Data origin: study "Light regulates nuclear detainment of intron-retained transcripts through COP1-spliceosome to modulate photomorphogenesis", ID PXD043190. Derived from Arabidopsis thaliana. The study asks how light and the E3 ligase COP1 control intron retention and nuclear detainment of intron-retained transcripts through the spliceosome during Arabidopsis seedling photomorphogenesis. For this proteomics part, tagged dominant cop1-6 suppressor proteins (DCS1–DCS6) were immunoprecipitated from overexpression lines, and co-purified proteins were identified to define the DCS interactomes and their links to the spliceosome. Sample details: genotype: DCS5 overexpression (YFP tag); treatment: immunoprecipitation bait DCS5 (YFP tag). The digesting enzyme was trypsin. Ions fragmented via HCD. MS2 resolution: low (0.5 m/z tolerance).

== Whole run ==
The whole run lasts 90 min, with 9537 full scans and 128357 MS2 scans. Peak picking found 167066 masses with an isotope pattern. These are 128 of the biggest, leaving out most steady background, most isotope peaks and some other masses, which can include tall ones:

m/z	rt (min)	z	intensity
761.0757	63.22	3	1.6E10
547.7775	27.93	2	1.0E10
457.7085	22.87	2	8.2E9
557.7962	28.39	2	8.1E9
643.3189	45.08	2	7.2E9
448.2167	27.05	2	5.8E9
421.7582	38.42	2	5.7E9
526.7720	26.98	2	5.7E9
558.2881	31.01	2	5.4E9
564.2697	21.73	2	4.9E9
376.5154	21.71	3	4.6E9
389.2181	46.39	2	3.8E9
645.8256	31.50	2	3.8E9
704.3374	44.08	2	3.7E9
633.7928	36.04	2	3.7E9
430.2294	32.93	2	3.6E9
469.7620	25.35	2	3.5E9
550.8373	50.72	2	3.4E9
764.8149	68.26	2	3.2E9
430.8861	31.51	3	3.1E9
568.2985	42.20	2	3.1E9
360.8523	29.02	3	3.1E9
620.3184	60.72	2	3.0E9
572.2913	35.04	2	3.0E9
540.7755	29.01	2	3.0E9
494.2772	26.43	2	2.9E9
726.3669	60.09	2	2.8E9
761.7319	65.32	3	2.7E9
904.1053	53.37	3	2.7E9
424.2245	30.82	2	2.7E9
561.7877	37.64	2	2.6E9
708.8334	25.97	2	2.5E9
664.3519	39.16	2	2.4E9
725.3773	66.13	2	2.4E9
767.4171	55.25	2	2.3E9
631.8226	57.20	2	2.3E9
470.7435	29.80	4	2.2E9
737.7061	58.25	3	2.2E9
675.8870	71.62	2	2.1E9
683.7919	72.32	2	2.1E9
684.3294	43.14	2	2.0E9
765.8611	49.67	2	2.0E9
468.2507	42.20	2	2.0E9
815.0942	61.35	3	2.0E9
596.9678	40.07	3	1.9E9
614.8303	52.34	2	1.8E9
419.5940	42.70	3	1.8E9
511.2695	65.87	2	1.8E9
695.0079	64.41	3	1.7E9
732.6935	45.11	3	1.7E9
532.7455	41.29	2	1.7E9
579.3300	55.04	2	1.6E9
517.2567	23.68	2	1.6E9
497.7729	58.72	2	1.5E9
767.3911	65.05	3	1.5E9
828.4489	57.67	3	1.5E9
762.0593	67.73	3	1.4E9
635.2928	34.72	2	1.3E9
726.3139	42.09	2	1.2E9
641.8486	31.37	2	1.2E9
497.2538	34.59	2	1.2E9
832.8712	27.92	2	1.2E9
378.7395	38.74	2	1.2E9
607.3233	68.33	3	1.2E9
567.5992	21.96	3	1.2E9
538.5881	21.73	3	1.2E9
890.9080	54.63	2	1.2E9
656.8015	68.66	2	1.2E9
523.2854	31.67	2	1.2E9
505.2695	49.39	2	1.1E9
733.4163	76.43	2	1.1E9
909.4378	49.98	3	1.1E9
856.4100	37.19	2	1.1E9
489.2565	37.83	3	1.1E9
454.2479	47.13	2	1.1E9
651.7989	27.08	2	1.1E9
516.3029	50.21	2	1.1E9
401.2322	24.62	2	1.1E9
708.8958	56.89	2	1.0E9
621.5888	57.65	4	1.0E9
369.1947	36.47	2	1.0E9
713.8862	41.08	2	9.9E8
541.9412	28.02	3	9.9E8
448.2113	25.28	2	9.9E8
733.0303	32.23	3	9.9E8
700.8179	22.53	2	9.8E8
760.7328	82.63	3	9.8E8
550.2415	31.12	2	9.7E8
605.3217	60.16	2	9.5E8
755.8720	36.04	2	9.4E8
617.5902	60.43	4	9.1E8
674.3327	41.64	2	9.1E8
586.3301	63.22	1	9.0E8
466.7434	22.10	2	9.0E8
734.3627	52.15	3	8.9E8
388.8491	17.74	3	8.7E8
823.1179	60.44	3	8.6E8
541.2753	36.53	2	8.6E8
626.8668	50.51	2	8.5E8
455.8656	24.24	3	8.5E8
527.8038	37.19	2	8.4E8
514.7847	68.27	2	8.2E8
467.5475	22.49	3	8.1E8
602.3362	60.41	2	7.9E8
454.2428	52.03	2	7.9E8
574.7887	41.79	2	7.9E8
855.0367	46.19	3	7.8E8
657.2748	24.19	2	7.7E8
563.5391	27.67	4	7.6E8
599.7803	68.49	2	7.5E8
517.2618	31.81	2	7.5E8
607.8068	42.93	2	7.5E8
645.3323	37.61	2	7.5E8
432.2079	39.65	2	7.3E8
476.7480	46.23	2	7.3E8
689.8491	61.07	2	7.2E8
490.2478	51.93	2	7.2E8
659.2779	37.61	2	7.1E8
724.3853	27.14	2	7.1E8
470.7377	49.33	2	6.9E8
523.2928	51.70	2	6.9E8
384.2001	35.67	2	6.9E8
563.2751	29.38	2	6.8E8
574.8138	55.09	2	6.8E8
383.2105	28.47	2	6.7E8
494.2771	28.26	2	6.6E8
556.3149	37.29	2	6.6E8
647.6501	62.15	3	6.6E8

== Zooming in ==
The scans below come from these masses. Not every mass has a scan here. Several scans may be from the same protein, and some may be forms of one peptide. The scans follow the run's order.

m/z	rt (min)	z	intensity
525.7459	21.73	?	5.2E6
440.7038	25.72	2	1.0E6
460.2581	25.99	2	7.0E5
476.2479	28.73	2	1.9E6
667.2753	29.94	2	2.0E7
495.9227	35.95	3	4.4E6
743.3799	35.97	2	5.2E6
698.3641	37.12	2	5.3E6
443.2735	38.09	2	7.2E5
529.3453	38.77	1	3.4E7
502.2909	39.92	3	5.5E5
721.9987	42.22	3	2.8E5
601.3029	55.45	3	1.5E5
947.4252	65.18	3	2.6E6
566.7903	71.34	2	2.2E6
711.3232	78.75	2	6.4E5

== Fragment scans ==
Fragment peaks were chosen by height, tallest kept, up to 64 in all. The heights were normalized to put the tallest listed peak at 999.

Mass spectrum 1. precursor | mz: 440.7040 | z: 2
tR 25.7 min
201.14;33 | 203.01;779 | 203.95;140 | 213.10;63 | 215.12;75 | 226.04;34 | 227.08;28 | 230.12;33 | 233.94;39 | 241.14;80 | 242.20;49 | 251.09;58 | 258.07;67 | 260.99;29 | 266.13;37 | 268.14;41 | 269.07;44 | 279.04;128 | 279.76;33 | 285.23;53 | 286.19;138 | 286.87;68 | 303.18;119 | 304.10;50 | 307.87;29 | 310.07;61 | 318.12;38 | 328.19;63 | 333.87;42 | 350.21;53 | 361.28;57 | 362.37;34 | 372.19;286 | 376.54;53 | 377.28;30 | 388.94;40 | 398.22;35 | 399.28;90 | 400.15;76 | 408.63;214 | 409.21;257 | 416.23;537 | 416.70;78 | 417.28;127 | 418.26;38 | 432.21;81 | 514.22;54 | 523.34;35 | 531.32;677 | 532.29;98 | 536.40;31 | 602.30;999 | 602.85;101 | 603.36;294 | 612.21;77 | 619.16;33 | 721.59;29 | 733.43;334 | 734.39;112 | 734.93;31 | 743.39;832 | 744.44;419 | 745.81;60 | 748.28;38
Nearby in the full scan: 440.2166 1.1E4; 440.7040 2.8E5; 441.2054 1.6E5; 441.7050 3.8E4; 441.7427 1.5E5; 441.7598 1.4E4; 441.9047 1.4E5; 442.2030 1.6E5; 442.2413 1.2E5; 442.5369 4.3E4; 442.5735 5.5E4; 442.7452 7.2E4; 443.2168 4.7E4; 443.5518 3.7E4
Fragment ions: 303.18 y2 | 416.23 y3 | 531.32 y4 | 602.30 y5 | 733.43 y6 | 279.04 b2 | 350.21 b3 | 286.19 y2-NH3 | 398.22 y3-H2O | 399.28 y3-NH3 | 514.22 y4-NH3 | 260.99 b2-H2O | 251.09 a2 | 532.29 y4 iso1 | 734.39 y6 iso1
Candidate sequences:
#1 M[+15.9949]MADIQR (highly likely)

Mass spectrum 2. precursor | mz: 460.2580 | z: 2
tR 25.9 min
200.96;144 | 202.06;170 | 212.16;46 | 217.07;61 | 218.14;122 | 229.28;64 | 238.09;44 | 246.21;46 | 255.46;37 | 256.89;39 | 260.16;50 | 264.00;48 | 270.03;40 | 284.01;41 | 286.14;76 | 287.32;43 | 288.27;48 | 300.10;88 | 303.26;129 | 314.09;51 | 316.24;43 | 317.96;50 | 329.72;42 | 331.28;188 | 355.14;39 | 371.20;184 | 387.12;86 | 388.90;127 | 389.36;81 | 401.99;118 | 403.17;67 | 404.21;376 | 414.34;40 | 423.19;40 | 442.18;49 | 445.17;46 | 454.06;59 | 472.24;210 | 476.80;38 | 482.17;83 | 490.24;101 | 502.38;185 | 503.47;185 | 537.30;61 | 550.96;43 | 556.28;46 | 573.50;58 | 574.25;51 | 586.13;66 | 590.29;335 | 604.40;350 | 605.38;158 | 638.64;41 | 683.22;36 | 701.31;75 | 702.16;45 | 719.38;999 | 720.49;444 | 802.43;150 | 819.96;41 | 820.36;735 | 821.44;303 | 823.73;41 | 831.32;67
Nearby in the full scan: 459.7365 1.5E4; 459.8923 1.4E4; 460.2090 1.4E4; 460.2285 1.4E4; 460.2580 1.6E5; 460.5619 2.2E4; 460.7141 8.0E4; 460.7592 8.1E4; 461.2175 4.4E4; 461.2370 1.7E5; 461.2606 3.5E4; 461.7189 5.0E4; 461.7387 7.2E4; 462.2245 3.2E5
Fragment ions: 218.14 y2 | 331.28 y3 | 604.40 y6 | 719.38 y7 | 820.36 y8 | 200.96 b2 | 316.24 b3 | 701.31 y7-H2O | 802.43 y8-H2O | 288.27 a3 | 490.24 a5 | 401.99 y8-H2O²⁺ or y4 | 605.38 y6 iso1 | 702.16 y7-H2O iso1 | 720.49 y7 iso1 | 821.44 y8 iso1
Candidate sequences:
#1 VTDTTALAK (almost certain)

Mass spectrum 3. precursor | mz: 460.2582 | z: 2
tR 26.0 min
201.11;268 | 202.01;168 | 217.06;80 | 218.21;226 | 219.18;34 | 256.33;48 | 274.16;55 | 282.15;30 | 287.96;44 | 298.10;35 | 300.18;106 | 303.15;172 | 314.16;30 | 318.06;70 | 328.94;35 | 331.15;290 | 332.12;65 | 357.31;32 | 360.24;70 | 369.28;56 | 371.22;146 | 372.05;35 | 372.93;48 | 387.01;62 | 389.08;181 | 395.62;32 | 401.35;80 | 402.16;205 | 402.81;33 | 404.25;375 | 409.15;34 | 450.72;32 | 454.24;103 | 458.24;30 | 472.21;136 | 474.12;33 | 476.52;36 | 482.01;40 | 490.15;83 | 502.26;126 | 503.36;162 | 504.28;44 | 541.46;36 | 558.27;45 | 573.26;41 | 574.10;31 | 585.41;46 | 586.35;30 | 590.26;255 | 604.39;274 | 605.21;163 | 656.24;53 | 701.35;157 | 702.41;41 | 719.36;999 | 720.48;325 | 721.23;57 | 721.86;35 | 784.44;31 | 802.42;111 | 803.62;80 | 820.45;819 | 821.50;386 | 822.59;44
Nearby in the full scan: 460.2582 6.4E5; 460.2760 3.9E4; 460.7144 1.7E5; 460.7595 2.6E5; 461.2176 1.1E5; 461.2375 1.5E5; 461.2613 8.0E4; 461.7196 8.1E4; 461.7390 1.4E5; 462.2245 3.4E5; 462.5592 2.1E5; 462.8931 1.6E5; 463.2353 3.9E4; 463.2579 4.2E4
The same precursor as scan 2 and at about the same time. Recurring here: that scan's b2, y2, y3, y6, y7 and y8.
Fragment ions: 218.21 y2 | 331.15 y3 | 503.36 y5 | 604.39 y6 | 303.15 y6²⁺ | 719.36 y7 | 360.24 y7²⁺ | 820.45 y8 | 201.11 b2 | 314.16 y3-NH3 | 701.35 y7-H2O | 802.42 y8-H2O | 298.10 b3-H2O | 504.28 y5 iso1 | 720.48 y7 iso1 | 821.50 y8 iso1
Candidate sequences:
#1 VTDTTALAK (almost certain)

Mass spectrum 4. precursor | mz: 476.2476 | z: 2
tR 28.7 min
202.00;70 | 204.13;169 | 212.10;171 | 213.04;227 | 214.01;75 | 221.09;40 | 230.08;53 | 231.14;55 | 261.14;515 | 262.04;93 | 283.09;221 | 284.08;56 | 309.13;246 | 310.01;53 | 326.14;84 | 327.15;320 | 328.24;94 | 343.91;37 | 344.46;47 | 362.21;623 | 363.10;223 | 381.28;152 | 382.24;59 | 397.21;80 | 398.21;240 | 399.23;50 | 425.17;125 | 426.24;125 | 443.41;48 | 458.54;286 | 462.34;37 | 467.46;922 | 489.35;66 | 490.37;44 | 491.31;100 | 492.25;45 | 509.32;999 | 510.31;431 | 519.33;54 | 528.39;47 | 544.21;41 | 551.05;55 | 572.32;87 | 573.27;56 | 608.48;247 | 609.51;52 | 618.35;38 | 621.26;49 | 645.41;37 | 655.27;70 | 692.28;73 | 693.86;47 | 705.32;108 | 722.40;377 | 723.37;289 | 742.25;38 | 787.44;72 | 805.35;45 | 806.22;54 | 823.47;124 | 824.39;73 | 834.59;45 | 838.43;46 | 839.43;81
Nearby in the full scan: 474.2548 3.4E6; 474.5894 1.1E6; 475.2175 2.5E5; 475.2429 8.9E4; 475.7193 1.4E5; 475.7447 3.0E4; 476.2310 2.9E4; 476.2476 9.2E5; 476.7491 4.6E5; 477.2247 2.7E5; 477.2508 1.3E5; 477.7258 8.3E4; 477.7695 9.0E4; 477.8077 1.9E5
Fragment ions: 204.13 y2 | 261.14 y3 | 362.21 y4 | 509.32 y5 | 608.48 y6 | 722.40 y7 | 823.47 y8 | 230.08 b2 | 805.35 b8 | 491.31 y5-H2O | 705.32 y7-NH3 | 212.10 b2-H2O | 213.04 b2-NH3 | 326.14 b3-H2O | 327.15 b3-NH3 | 425.17 b4-H2O | 572.32 b5-H2O | 787.44 b8-H2O | 467.46 parent-H2O²⁺ | 363.10 y4 iso1 | 510.31 y5 iso1 | 609.51 y6 iso1 | 824.39 y8 iso1
Candidate sequences:
#1 QTNVFTGGK (almost certain)

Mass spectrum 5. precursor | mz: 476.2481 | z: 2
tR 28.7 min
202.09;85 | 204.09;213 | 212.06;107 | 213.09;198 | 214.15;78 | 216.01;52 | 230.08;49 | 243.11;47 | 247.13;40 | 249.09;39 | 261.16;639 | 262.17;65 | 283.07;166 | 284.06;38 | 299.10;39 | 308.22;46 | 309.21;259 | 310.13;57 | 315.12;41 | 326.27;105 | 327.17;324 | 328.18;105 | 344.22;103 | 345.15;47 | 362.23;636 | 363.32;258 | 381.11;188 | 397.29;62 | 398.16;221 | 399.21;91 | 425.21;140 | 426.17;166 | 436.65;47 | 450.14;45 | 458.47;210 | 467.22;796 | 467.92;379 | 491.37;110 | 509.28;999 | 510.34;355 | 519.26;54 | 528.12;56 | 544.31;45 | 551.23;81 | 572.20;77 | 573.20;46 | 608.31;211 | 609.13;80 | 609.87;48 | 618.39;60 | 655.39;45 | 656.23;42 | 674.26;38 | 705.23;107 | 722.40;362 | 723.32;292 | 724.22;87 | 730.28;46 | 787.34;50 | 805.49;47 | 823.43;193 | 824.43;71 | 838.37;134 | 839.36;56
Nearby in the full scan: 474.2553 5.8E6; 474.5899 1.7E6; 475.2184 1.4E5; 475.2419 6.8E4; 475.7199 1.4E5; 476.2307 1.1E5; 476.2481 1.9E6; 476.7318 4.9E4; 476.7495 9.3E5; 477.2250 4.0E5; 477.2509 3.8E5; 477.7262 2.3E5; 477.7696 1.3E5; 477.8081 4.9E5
The same precursor as scan 4 and at about the same time. Recurring here: scan 4's b2, y2, y3, y4, y5, y6, y7 and y8.
Fragment ions: 204.09 y2 | 261.16 y3 | 362.23 y4 | 509.28 y5 | 608.31 y6 | 722.40 y7 | 823.43 y8 | 230.08 b2 | 243.11 y3-H2O | 212.06 b2-H2O | 213.09 b2-NH3 | 327.17 b3-NH3 | 425.21 b4-H2O | 426.17 b4-NH3 | 572.20 b5-H2O | 674.26 b6-NH3 | 730.28 b7-H2O | 787.34 b8-H2O | 202.09 a2 | 344.22 b3 or y4-H2O | 467.22 parent-H2O²⁺ | 510.34 y5 iso1 | 609.13 y6 iso1 | 824.43 y8 iso1
Candidate sequences:
#1 QTNVFTGGK (almost certain)

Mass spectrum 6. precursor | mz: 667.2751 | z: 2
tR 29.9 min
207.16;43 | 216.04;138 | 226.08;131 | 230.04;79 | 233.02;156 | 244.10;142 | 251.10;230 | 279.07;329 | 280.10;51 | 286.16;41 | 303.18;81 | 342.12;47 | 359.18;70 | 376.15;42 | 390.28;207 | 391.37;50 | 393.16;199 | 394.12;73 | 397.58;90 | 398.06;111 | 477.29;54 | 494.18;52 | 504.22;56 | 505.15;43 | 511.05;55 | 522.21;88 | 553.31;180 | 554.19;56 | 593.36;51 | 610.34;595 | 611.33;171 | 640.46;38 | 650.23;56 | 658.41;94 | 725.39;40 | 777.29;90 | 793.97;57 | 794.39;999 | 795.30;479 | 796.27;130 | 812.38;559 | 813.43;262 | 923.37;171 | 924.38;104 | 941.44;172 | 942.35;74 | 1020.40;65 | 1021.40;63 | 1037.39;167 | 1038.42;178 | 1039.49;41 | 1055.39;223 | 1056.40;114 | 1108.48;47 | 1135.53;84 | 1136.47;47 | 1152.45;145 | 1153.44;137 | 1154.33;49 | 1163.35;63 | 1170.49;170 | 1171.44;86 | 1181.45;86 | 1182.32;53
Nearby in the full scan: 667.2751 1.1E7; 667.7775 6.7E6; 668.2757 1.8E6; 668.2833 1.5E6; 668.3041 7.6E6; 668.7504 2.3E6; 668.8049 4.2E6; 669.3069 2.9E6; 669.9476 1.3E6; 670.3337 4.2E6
Fragment ions: -
Candidate sequences: no confident match

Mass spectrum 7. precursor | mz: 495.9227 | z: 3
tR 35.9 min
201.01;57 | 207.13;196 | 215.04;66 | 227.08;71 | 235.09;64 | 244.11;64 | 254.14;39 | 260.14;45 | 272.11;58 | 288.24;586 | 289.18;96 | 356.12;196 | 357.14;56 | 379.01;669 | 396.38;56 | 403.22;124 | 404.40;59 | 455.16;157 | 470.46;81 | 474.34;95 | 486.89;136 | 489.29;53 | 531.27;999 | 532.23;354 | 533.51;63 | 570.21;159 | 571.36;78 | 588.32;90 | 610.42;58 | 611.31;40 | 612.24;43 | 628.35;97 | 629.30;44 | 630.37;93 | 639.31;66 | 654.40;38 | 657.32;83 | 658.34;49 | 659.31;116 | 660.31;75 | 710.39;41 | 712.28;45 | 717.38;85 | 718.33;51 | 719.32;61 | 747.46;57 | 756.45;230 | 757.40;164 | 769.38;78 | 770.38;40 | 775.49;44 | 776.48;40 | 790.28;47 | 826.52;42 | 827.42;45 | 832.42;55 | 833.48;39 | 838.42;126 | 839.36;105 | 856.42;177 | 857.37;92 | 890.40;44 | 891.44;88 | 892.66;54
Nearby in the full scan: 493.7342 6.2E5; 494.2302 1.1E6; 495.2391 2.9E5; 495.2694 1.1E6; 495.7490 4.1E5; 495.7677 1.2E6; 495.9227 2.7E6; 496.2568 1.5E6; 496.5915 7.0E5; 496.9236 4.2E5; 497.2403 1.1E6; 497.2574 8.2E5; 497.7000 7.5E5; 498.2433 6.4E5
Fragment ions: 288.24 y2 | 403.22 y3 | 474.34 y4 | 531.27 y5 | 630.37 y6 | 717.38 y7 | 832.42 y8 | 654.40 b6 | 769.38 b7 | 856.42 b8 | 838.42 b8-H2O | 532.23 y5 iso1 | 718.33 y7 iso1 | 770.38 b7 iso1 | 857.37 b8 iso1
Candidate sequences:
#1 AKPEEVDSVGADLR (almost certain)

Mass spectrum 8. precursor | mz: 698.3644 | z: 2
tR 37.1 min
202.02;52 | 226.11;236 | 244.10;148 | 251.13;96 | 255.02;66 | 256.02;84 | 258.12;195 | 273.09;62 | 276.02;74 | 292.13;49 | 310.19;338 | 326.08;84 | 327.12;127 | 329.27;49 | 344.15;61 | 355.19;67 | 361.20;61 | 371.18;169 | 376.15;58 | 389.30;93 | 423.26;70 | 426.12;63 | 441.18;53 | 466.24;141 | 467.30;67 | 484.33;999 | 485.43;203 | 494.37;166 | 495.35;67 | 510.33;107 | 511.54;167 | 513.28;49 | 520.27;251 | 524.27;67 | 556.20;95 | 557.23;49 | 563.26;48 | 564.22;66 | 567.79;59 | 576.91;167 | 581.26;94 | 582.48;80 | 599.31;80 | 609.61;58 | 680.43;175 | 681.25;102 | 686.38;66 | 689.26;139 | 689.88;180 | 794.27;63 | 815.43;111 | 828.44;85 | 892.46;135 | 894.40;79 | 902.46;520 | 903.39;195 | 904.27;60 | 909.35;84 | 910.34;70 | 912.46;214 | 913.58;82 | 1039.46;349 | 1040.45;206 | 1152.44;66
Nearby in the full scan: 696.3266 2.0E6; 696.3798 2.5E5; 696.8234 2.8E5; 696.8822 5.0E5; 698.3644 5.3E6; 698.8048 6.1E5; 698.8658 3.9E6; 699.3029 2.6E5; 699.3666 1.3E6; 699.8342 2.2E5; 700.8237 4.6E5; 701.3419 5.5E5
Fragment ions: 484.33 y4 | 599.31 y5 | 686.38 y6 | 815.43 y7 | 902.46 y8 | 1039.46 y9 | 520.27 y9²⁺ | 576.91 y10²⁺ | 244.10 b3 | 494.37 b5 | 581.26 b6 | 912.46 b9 | 567.79 y10-H2O²⁺ | 226.11 b3-H2O | 563.26 b6-H2O | 894.40 b9-H2O | 329.27 a4 | 466.24 a5 or y4-H2O | 689.26 parent-H2O²⁺ | 485.43 y4 iso1 | 495.35 b5 iso1 | 903.39 y8 iso1 | 913.58 b9 iso1 | 1040.45 y9 iso1
Candidate sequences:
#1 GSVLHSESDPLVR (almost certain)

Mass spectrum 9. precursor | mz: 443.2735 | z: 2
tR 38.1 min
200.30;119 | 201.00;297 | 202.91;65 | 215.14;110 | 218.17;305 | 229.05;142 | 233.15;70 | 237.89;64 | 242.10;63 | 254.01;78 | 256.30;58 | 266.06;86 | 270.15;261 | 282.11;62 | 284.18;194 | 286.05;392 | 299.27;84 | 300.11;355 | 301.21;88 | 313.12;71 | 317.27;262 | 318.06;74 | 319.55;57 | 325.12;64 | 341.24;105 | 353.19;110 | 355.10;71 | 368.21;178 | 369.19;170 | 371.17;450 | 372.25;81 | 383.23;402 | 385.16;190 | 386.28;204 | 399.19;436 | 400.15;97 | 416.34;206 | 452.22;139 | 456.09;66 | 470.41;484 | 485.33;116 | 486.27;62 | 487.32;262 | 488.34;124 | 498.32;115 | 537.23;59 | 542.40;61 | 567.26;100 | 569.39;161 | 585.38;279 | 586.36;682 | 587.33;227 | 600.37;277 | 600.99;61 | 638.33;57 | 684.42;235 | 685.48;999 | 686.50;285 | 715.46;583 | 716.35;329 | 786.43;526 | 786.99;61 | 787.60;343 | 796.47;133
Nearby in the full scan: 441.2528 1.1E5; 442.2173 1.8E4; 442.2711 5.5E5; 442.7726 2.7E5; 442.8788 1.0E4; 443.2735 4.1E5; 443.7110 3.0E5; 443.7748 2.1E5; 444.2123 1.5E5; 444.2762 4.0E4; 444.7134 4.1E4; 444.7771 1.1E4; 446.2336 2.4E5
Fragment ions: 218.17 y2 | 317.27 y3 | 416.34 y4 | 487.32 y5 | 600.37 y6 | 715.46 y7 | 786.43 y8 | 286.05 b3 | 399.19 b4 | 470.41 b5 | 569.39 b6 | 299.27 y3-H2O | 452.22 b5-H2O | 400.15 b4 iso1 | 716.35 y7 iso1
Candidate sequences:
#1 VADIAVVAK (almost certain)

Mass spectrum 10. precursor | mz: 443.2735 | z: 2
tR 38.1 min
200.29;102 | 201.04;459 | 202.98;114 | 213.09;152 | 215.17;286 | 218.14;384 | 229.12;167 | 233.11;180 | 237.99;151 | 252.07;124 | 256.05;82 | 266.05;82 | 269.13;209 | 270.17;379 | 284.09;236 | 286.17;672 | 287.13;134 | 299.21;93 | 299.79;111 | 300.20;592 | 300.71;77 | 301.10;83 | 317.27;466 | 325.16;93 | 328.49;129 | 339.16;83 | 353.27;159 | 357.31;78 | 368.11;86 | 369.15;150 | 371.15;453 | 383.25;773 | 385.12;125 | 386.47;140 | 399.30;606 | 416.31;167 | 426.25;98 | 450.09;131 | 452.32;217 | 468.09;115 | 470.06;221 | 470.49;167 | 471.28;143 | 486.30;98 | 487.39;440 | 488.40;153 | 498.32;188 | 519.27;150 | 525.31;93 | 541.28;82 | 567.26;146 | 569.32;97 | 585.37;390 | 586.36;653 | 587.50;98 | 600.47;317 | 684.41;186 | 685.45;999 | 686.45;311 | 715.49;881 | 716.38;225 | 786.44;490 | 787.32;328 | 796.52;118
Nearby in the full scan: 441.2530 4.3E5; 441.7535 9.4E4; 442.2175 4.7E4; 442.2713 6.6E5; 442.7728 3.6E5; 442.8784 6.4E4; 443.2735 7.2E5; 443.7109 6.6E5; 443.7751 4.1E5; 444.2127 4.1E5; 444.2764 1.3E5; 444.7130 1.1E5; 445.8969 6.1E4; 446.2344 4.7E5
The same precursor as scan 9 and at about the same time. Shared peaks include scan 9's b6, y2, y3, y4, y5, y6, y7 and y8.
Fragment ions: 218.14 y2 | 317.27 y3 | 416.31 y4 | 487.39 y5 | 600.47 y6 | 715.49 y7 | 786.44 y8 | 286.17 b3 | 399.30 b4 | 569.32 b6 | 299.21 y3-H2O | 452.32 b5-H2O | 488.40 y5 iso1 | 716.38 y7 iso1
Candidate sequences:
#1 VADIAVVAK (almost certain)

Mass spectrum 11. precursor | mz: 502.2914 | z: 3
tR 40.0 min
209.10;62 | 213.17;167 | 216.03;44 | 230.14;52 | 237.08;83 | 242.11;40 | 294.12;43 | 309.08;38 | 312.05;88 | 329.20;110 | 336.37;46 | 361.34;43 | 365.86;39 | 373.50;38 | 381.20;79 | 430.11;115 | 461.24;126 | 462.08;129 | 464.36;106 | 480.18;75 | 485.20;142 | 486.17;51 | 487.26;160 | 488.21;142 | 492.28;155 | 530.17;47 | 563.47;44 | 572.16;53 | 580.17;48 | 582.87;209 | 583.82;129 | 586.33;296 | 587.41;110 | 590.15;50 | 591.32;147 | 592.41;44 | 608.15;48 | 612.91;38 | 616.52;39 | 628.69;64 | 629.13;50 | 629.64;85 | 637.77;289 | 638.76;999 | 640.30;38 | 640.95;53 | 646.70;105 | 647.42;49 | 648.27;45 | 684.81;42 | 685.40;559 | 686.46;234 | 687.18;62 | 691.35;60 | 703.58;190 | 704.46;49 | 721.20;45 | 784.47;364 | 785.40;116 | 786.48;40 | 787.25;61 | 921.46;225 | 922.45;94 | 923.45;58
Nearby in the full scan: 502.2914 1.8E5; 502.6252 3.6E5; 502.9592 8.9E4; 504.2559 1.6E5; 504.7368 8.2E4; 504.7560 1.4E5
Fragment ions: 329.20 y3 | 430.11 y4 | 487.26 y5 | 586.33 y6 | 685.40 y7 | 784.47 y8 | 921.46 y9 | 461.24 y9²⁺ | 582.87 y12²⁺ | 646.70 y13²⁺ | 703.58 y14²⁺ | 213.17 b2 | 485.20 b5 | 361.34 b7²⁺ | 637.77 b13²⁺ or y13-H2O²⁺ | 486.17 b5 iso1 | 587.41 y6 iso1 | 686.46 y7 iso1 | 785.40 y8 iso1 | 922.45 y9 iso1
Candidate sequences:
#1 VLQSGVHVVVGTPGR (almost certain)

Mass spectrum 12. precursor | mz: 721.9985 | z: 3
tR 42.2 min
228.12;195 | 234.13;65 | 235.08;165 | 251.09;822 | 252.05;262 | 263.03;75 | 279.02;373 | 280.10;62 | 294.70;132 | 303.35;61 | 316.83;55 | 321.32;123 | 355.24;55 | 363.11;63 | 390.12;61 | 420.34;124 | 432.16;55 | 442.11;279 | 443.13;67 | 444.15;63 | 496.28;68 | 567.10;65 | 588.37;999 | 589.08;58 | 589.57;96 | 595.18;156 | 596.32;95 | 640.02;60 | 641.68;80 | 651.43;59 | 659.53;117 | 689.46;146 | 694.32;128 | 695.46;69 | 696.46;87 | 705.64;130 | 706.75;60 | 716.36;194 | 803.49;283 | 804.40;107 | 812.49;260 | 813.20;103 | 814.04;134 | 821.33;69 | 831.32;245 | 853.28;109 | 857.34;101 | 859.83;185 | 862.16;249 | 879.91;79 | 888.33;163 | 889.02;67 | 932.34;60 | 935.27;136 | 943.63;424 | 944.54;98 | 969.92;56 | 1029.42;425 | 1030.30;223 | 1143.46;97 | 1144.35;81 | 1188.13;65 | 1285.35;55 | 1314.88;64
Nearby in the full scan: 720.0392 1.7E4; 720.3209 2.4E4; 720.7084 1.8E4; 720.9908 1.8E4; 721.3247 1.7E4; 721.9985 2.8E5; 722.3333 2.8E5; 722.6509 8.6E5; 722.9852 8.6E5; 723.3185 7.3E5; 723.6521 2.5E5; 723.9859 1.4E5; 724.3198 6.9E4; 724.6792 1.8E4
Fragment ions: 234.13 y2 | 321.32 y3 | 420.34 y4 | 588.37 y6 | 294.70 y6²⁺ | 689.46 y7 | 803.49 y8 | 932.34 y9 | 1029.42 y10 | 1143.46 y11 | 705.64 y13²⁺ | 812.49 y15²⁺ | 862.16 y16²⁺ | 943.63 y17²⁺ | 279.02 b2 | 442.11 b3 | 696.46 y13-H2O²⁺ | 251.09 a2 | 716.36 parent-H2O³⁺ | 443.13 b3 iso1 | 804.40 y8 iso1 | 1030.30 y10 iso1 | 1144.35 y11 iso1
Candidate sequences:
#1 DYYVVDEHNPENTPAVSSK (almost certain)

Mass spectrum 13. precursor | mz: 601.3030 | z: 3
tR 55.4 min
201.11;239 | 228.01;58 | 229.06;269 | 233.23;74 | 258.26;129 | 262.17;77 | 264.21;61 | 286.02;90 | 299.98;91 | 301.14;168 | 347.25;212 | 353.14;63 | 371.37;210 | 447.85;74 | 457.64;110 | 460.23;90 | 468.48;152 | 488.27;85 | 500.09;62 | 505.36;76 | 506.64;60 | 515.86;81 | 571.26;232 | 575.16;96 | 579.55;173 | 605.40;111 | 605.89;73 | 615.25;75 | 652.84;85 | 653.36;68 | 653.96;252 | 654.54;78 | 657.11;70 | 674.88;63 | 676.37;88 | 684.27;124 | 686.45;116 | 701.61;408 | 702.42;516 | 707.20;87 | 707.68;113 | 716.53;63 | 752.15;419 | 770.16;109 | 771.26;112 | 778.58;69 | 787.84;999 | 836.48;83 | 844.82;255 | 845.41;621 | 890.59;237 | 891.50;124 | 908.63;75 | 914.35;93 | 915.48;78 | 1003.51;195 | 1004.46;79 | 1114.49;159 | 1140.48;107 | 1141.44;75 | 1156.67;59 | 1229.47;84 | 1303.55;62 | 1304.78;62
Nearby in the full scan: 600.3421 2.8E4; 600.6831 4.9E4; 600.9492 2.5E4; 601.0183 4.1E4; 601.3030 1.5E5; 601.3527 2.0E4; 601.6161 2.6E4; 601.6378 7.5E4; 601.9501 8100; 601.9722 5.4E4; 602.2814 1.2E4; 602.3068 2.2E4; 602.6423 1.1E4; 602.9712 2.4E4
Fragment ions: 347.25 y3 | 460.23 y4 | 575.16 y5 | 676.37 y6 | 890.59 y8 | 1003.51 y9 | 1140.48 y10 | 571.26 y10²⁺ | 1303.55 y11 | 716.53 y12²⁺ | 752.15 y13²⁺ | 787.84 y14²⁺ | 844.82 y15²⁺ | 229.06 b2 | 371.37 b4 | 258.26 y2-H2O | 778.58 y14-H2O²⁺ | 353.14 b4-H2O | 447.85 b8-H2O²⁺ | 505.36 b9-H2O²⁺ | 605.40 b11-H2O²⁺ | 201.11 a2 | 891.50 y8 iso1 | 1004.46 y9 iso1 | 1141.44 y10 iso1
Candidate sequences:
#1 LDAAQYHIDVTDIAEK (almost certain)

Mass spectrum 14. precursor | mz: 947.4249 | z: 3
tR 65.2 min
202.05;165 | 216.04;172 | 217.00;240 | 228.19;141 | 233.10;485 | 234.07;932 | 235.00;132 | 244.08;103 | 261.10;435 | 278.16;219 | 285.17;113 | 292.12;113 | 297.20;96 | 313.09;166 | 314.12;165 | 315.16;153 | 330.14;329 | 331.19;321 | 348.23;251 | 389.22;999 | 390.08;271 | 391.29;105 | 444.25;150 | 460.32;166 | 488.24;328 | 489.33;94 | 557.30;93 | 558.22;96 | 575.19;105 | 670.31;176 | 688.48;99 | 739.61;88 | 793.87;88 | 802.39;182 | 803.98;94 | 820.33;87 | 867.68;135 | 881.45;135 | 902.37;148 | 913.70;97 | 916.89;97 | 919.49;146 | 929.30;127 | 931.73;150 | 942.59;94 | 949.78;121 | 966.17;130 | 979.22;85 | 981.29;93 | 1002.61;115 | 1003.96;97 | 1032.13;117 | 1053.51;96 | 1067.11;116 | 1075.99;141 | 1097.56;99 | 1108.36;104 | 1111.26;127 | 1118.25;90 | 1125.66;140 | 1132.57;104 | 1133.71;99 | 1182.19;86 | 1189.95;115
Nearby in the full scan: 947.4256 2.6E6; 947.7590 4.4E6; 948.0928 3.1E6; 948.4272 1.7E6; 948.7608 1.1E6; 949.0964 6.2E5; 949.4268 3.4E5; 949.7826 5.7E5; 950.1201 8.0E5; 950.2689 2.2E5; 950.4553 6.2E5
Fragment ions: -
Candidate sequences: no reliable match

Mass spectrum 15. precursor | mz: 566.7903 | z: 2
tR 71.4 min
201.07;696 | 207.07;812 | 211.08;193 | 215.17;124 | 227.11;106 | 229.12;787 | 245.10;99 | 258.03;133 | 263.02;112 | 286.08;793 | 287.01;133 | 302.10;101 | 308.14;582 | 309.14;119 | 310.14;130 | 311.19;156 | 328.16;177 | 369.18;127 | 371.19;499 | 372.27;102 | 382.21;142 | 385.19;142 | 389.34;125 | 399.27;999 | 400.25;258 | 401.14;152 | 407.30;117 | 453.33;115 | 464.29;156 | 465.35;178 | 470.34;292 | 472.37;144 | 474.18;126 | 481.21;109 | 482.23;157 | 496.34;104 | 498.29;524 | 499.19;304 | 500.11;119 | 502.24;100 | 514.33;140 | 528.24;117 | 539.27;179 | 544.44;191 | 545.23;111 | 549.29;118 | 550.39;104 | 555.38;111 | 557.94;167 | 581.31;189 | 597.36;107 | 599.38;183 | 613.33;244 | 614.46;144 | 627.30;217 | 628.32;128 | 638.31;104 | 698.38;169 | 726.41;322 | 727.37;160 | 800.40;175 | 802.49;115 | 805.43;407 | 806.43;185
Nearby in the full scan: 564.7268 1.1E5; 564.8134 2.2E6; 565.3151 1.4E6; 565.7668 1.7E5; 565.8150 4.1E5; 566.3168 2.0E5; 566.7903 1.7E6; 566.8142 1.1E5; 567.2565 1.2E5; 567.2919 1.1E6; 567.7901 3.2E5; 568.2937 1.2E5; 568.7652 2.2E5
Fragment ions: 207.07 y2 | 308.14 y3 | 805.43 y8 | 229.12 b2 | 328.16 b3 | 482.23 b5 | 613.33 b6 | 726.41 b7 | 502.24 y5-H2O | 211.08 b2-H2O | 310.14 b3-H2O | 464.29 b5-H2O | 201.07 a2 | 407.30 y4 or b4-H2O | 557.94 parent-H2O²⁺ | 727.37 b7 iso1 | 806.43 y8 iso1
Candidate sequences:
#1 EVVPGMIVTGM (almost certain)

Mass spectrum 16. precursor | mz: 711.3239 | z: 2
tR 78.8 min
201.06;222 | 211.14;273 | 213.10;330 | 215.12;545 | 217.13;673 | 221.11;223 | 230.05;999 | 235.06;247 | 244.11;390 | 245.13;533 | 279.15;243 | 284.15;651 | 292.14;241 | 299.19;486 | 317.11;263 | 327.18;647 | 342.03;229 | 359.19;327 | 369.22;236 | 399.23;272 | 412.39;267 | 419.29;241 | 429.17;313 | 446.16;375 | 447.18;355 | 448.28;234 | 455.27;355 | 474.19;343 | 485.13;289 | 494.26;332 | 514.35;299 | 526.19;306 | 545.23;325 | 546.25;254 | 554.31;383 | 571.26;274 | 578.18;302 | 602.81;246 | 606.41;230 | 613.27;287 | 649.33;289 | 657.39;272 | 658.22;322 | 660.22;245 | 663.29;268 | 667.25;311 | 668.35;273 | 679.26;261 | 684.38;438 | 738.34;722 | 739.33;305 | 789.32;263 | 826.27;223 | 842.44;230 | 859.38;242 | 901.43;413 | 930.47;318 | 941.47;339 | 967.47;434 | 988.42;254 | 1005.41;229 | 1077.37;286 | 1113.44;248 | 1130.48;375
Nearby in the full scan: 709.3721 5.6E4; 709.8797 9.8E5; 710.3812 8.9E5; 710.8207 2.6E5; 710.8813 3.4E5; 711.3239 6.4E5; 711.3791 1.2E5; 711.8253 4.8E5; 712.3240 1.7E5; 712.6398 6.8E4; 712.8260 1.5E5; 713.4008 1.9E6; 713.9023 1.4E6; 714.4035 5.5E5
Fragment ions: 292.14 y3 | 455.27 y4 | 526.19 y5 | 738.34 y7 | 230.05 b2 | 327.18 b3 | 474.19 b4 | 571.26 b5 | 684.38 b6 | 967.47 b9 | 1130.48 b10 | 213.10 b2-NH3 | 1113.44 b10-NH3 | 299.19 a3 | 739.33 y7 iso1
Candidate sequences:
#1 DNPFPLPDAYMAA (almost certain)

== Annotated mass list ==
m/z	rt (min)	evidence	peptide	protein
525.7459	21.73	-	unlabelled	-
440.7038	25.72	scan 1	M[+15.9949]MADIQR	TIF4A-3
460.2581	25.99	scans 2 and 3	VTDTTALAK	At2g20050/At2g20040
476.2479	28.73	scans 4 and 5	QTNVFTGGK	XTH4
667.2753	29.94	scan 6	unlabelled	-
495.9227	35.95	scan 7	AKPEEVDSVGADLR	TBCC domain-containing protein 1 (A0A178VHF8)
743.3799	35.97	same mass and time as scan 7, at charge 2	AKPEEVDSVGADLR	TBCC domain-containing protein 1 (A0A178VHF8)
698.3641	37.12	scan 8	GSVLHSESDPLVR	TBCC domain-containing protein 1 (A0A178VHF8)
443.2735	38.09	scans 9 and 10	VADIAVVAK	EMB2765 (A0A178VV92)
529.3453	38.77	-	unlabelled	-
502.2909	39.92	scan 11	VLQSGVHVVVGTPGR	TIF4A-3
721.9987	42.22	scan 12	DYYVVDEHNPENTPAVSSK	At1g21900
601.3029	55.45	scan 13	LDAAQYHIDVTDIAEK	EMB2765 (A0A178VV92)
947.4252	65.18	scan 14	unlabelled	-
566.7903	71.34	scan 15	EVVPGMIVTGM	THI1
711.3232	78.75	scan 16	DNPFPLPDAYMAA	TBCC domain-containing protein 1 (A0A178VHF8)

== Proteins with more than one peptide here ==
- Scans 1 and 11: 2 peptides of Eukaryotic initiation factor 4A-3 (TIF4A-3, Q9CAI7). These scans cover residues 155-169 and 391-397 of its 414 residues.
- Scans 7, 8 and 16: 3 peptides of TBCC domain-containing protein 1 (AXX17_At3g52470, A0A178VHF8). These scans cover residues 97-123 and 542-554 of its 880 residues.
- Scans 9, 10 and 13: 2 peptides of EMB2765 (AXX17_At2g35650, A0A178VV92). These scans cover residues 322-330 and 681-696 of its 1509 residues.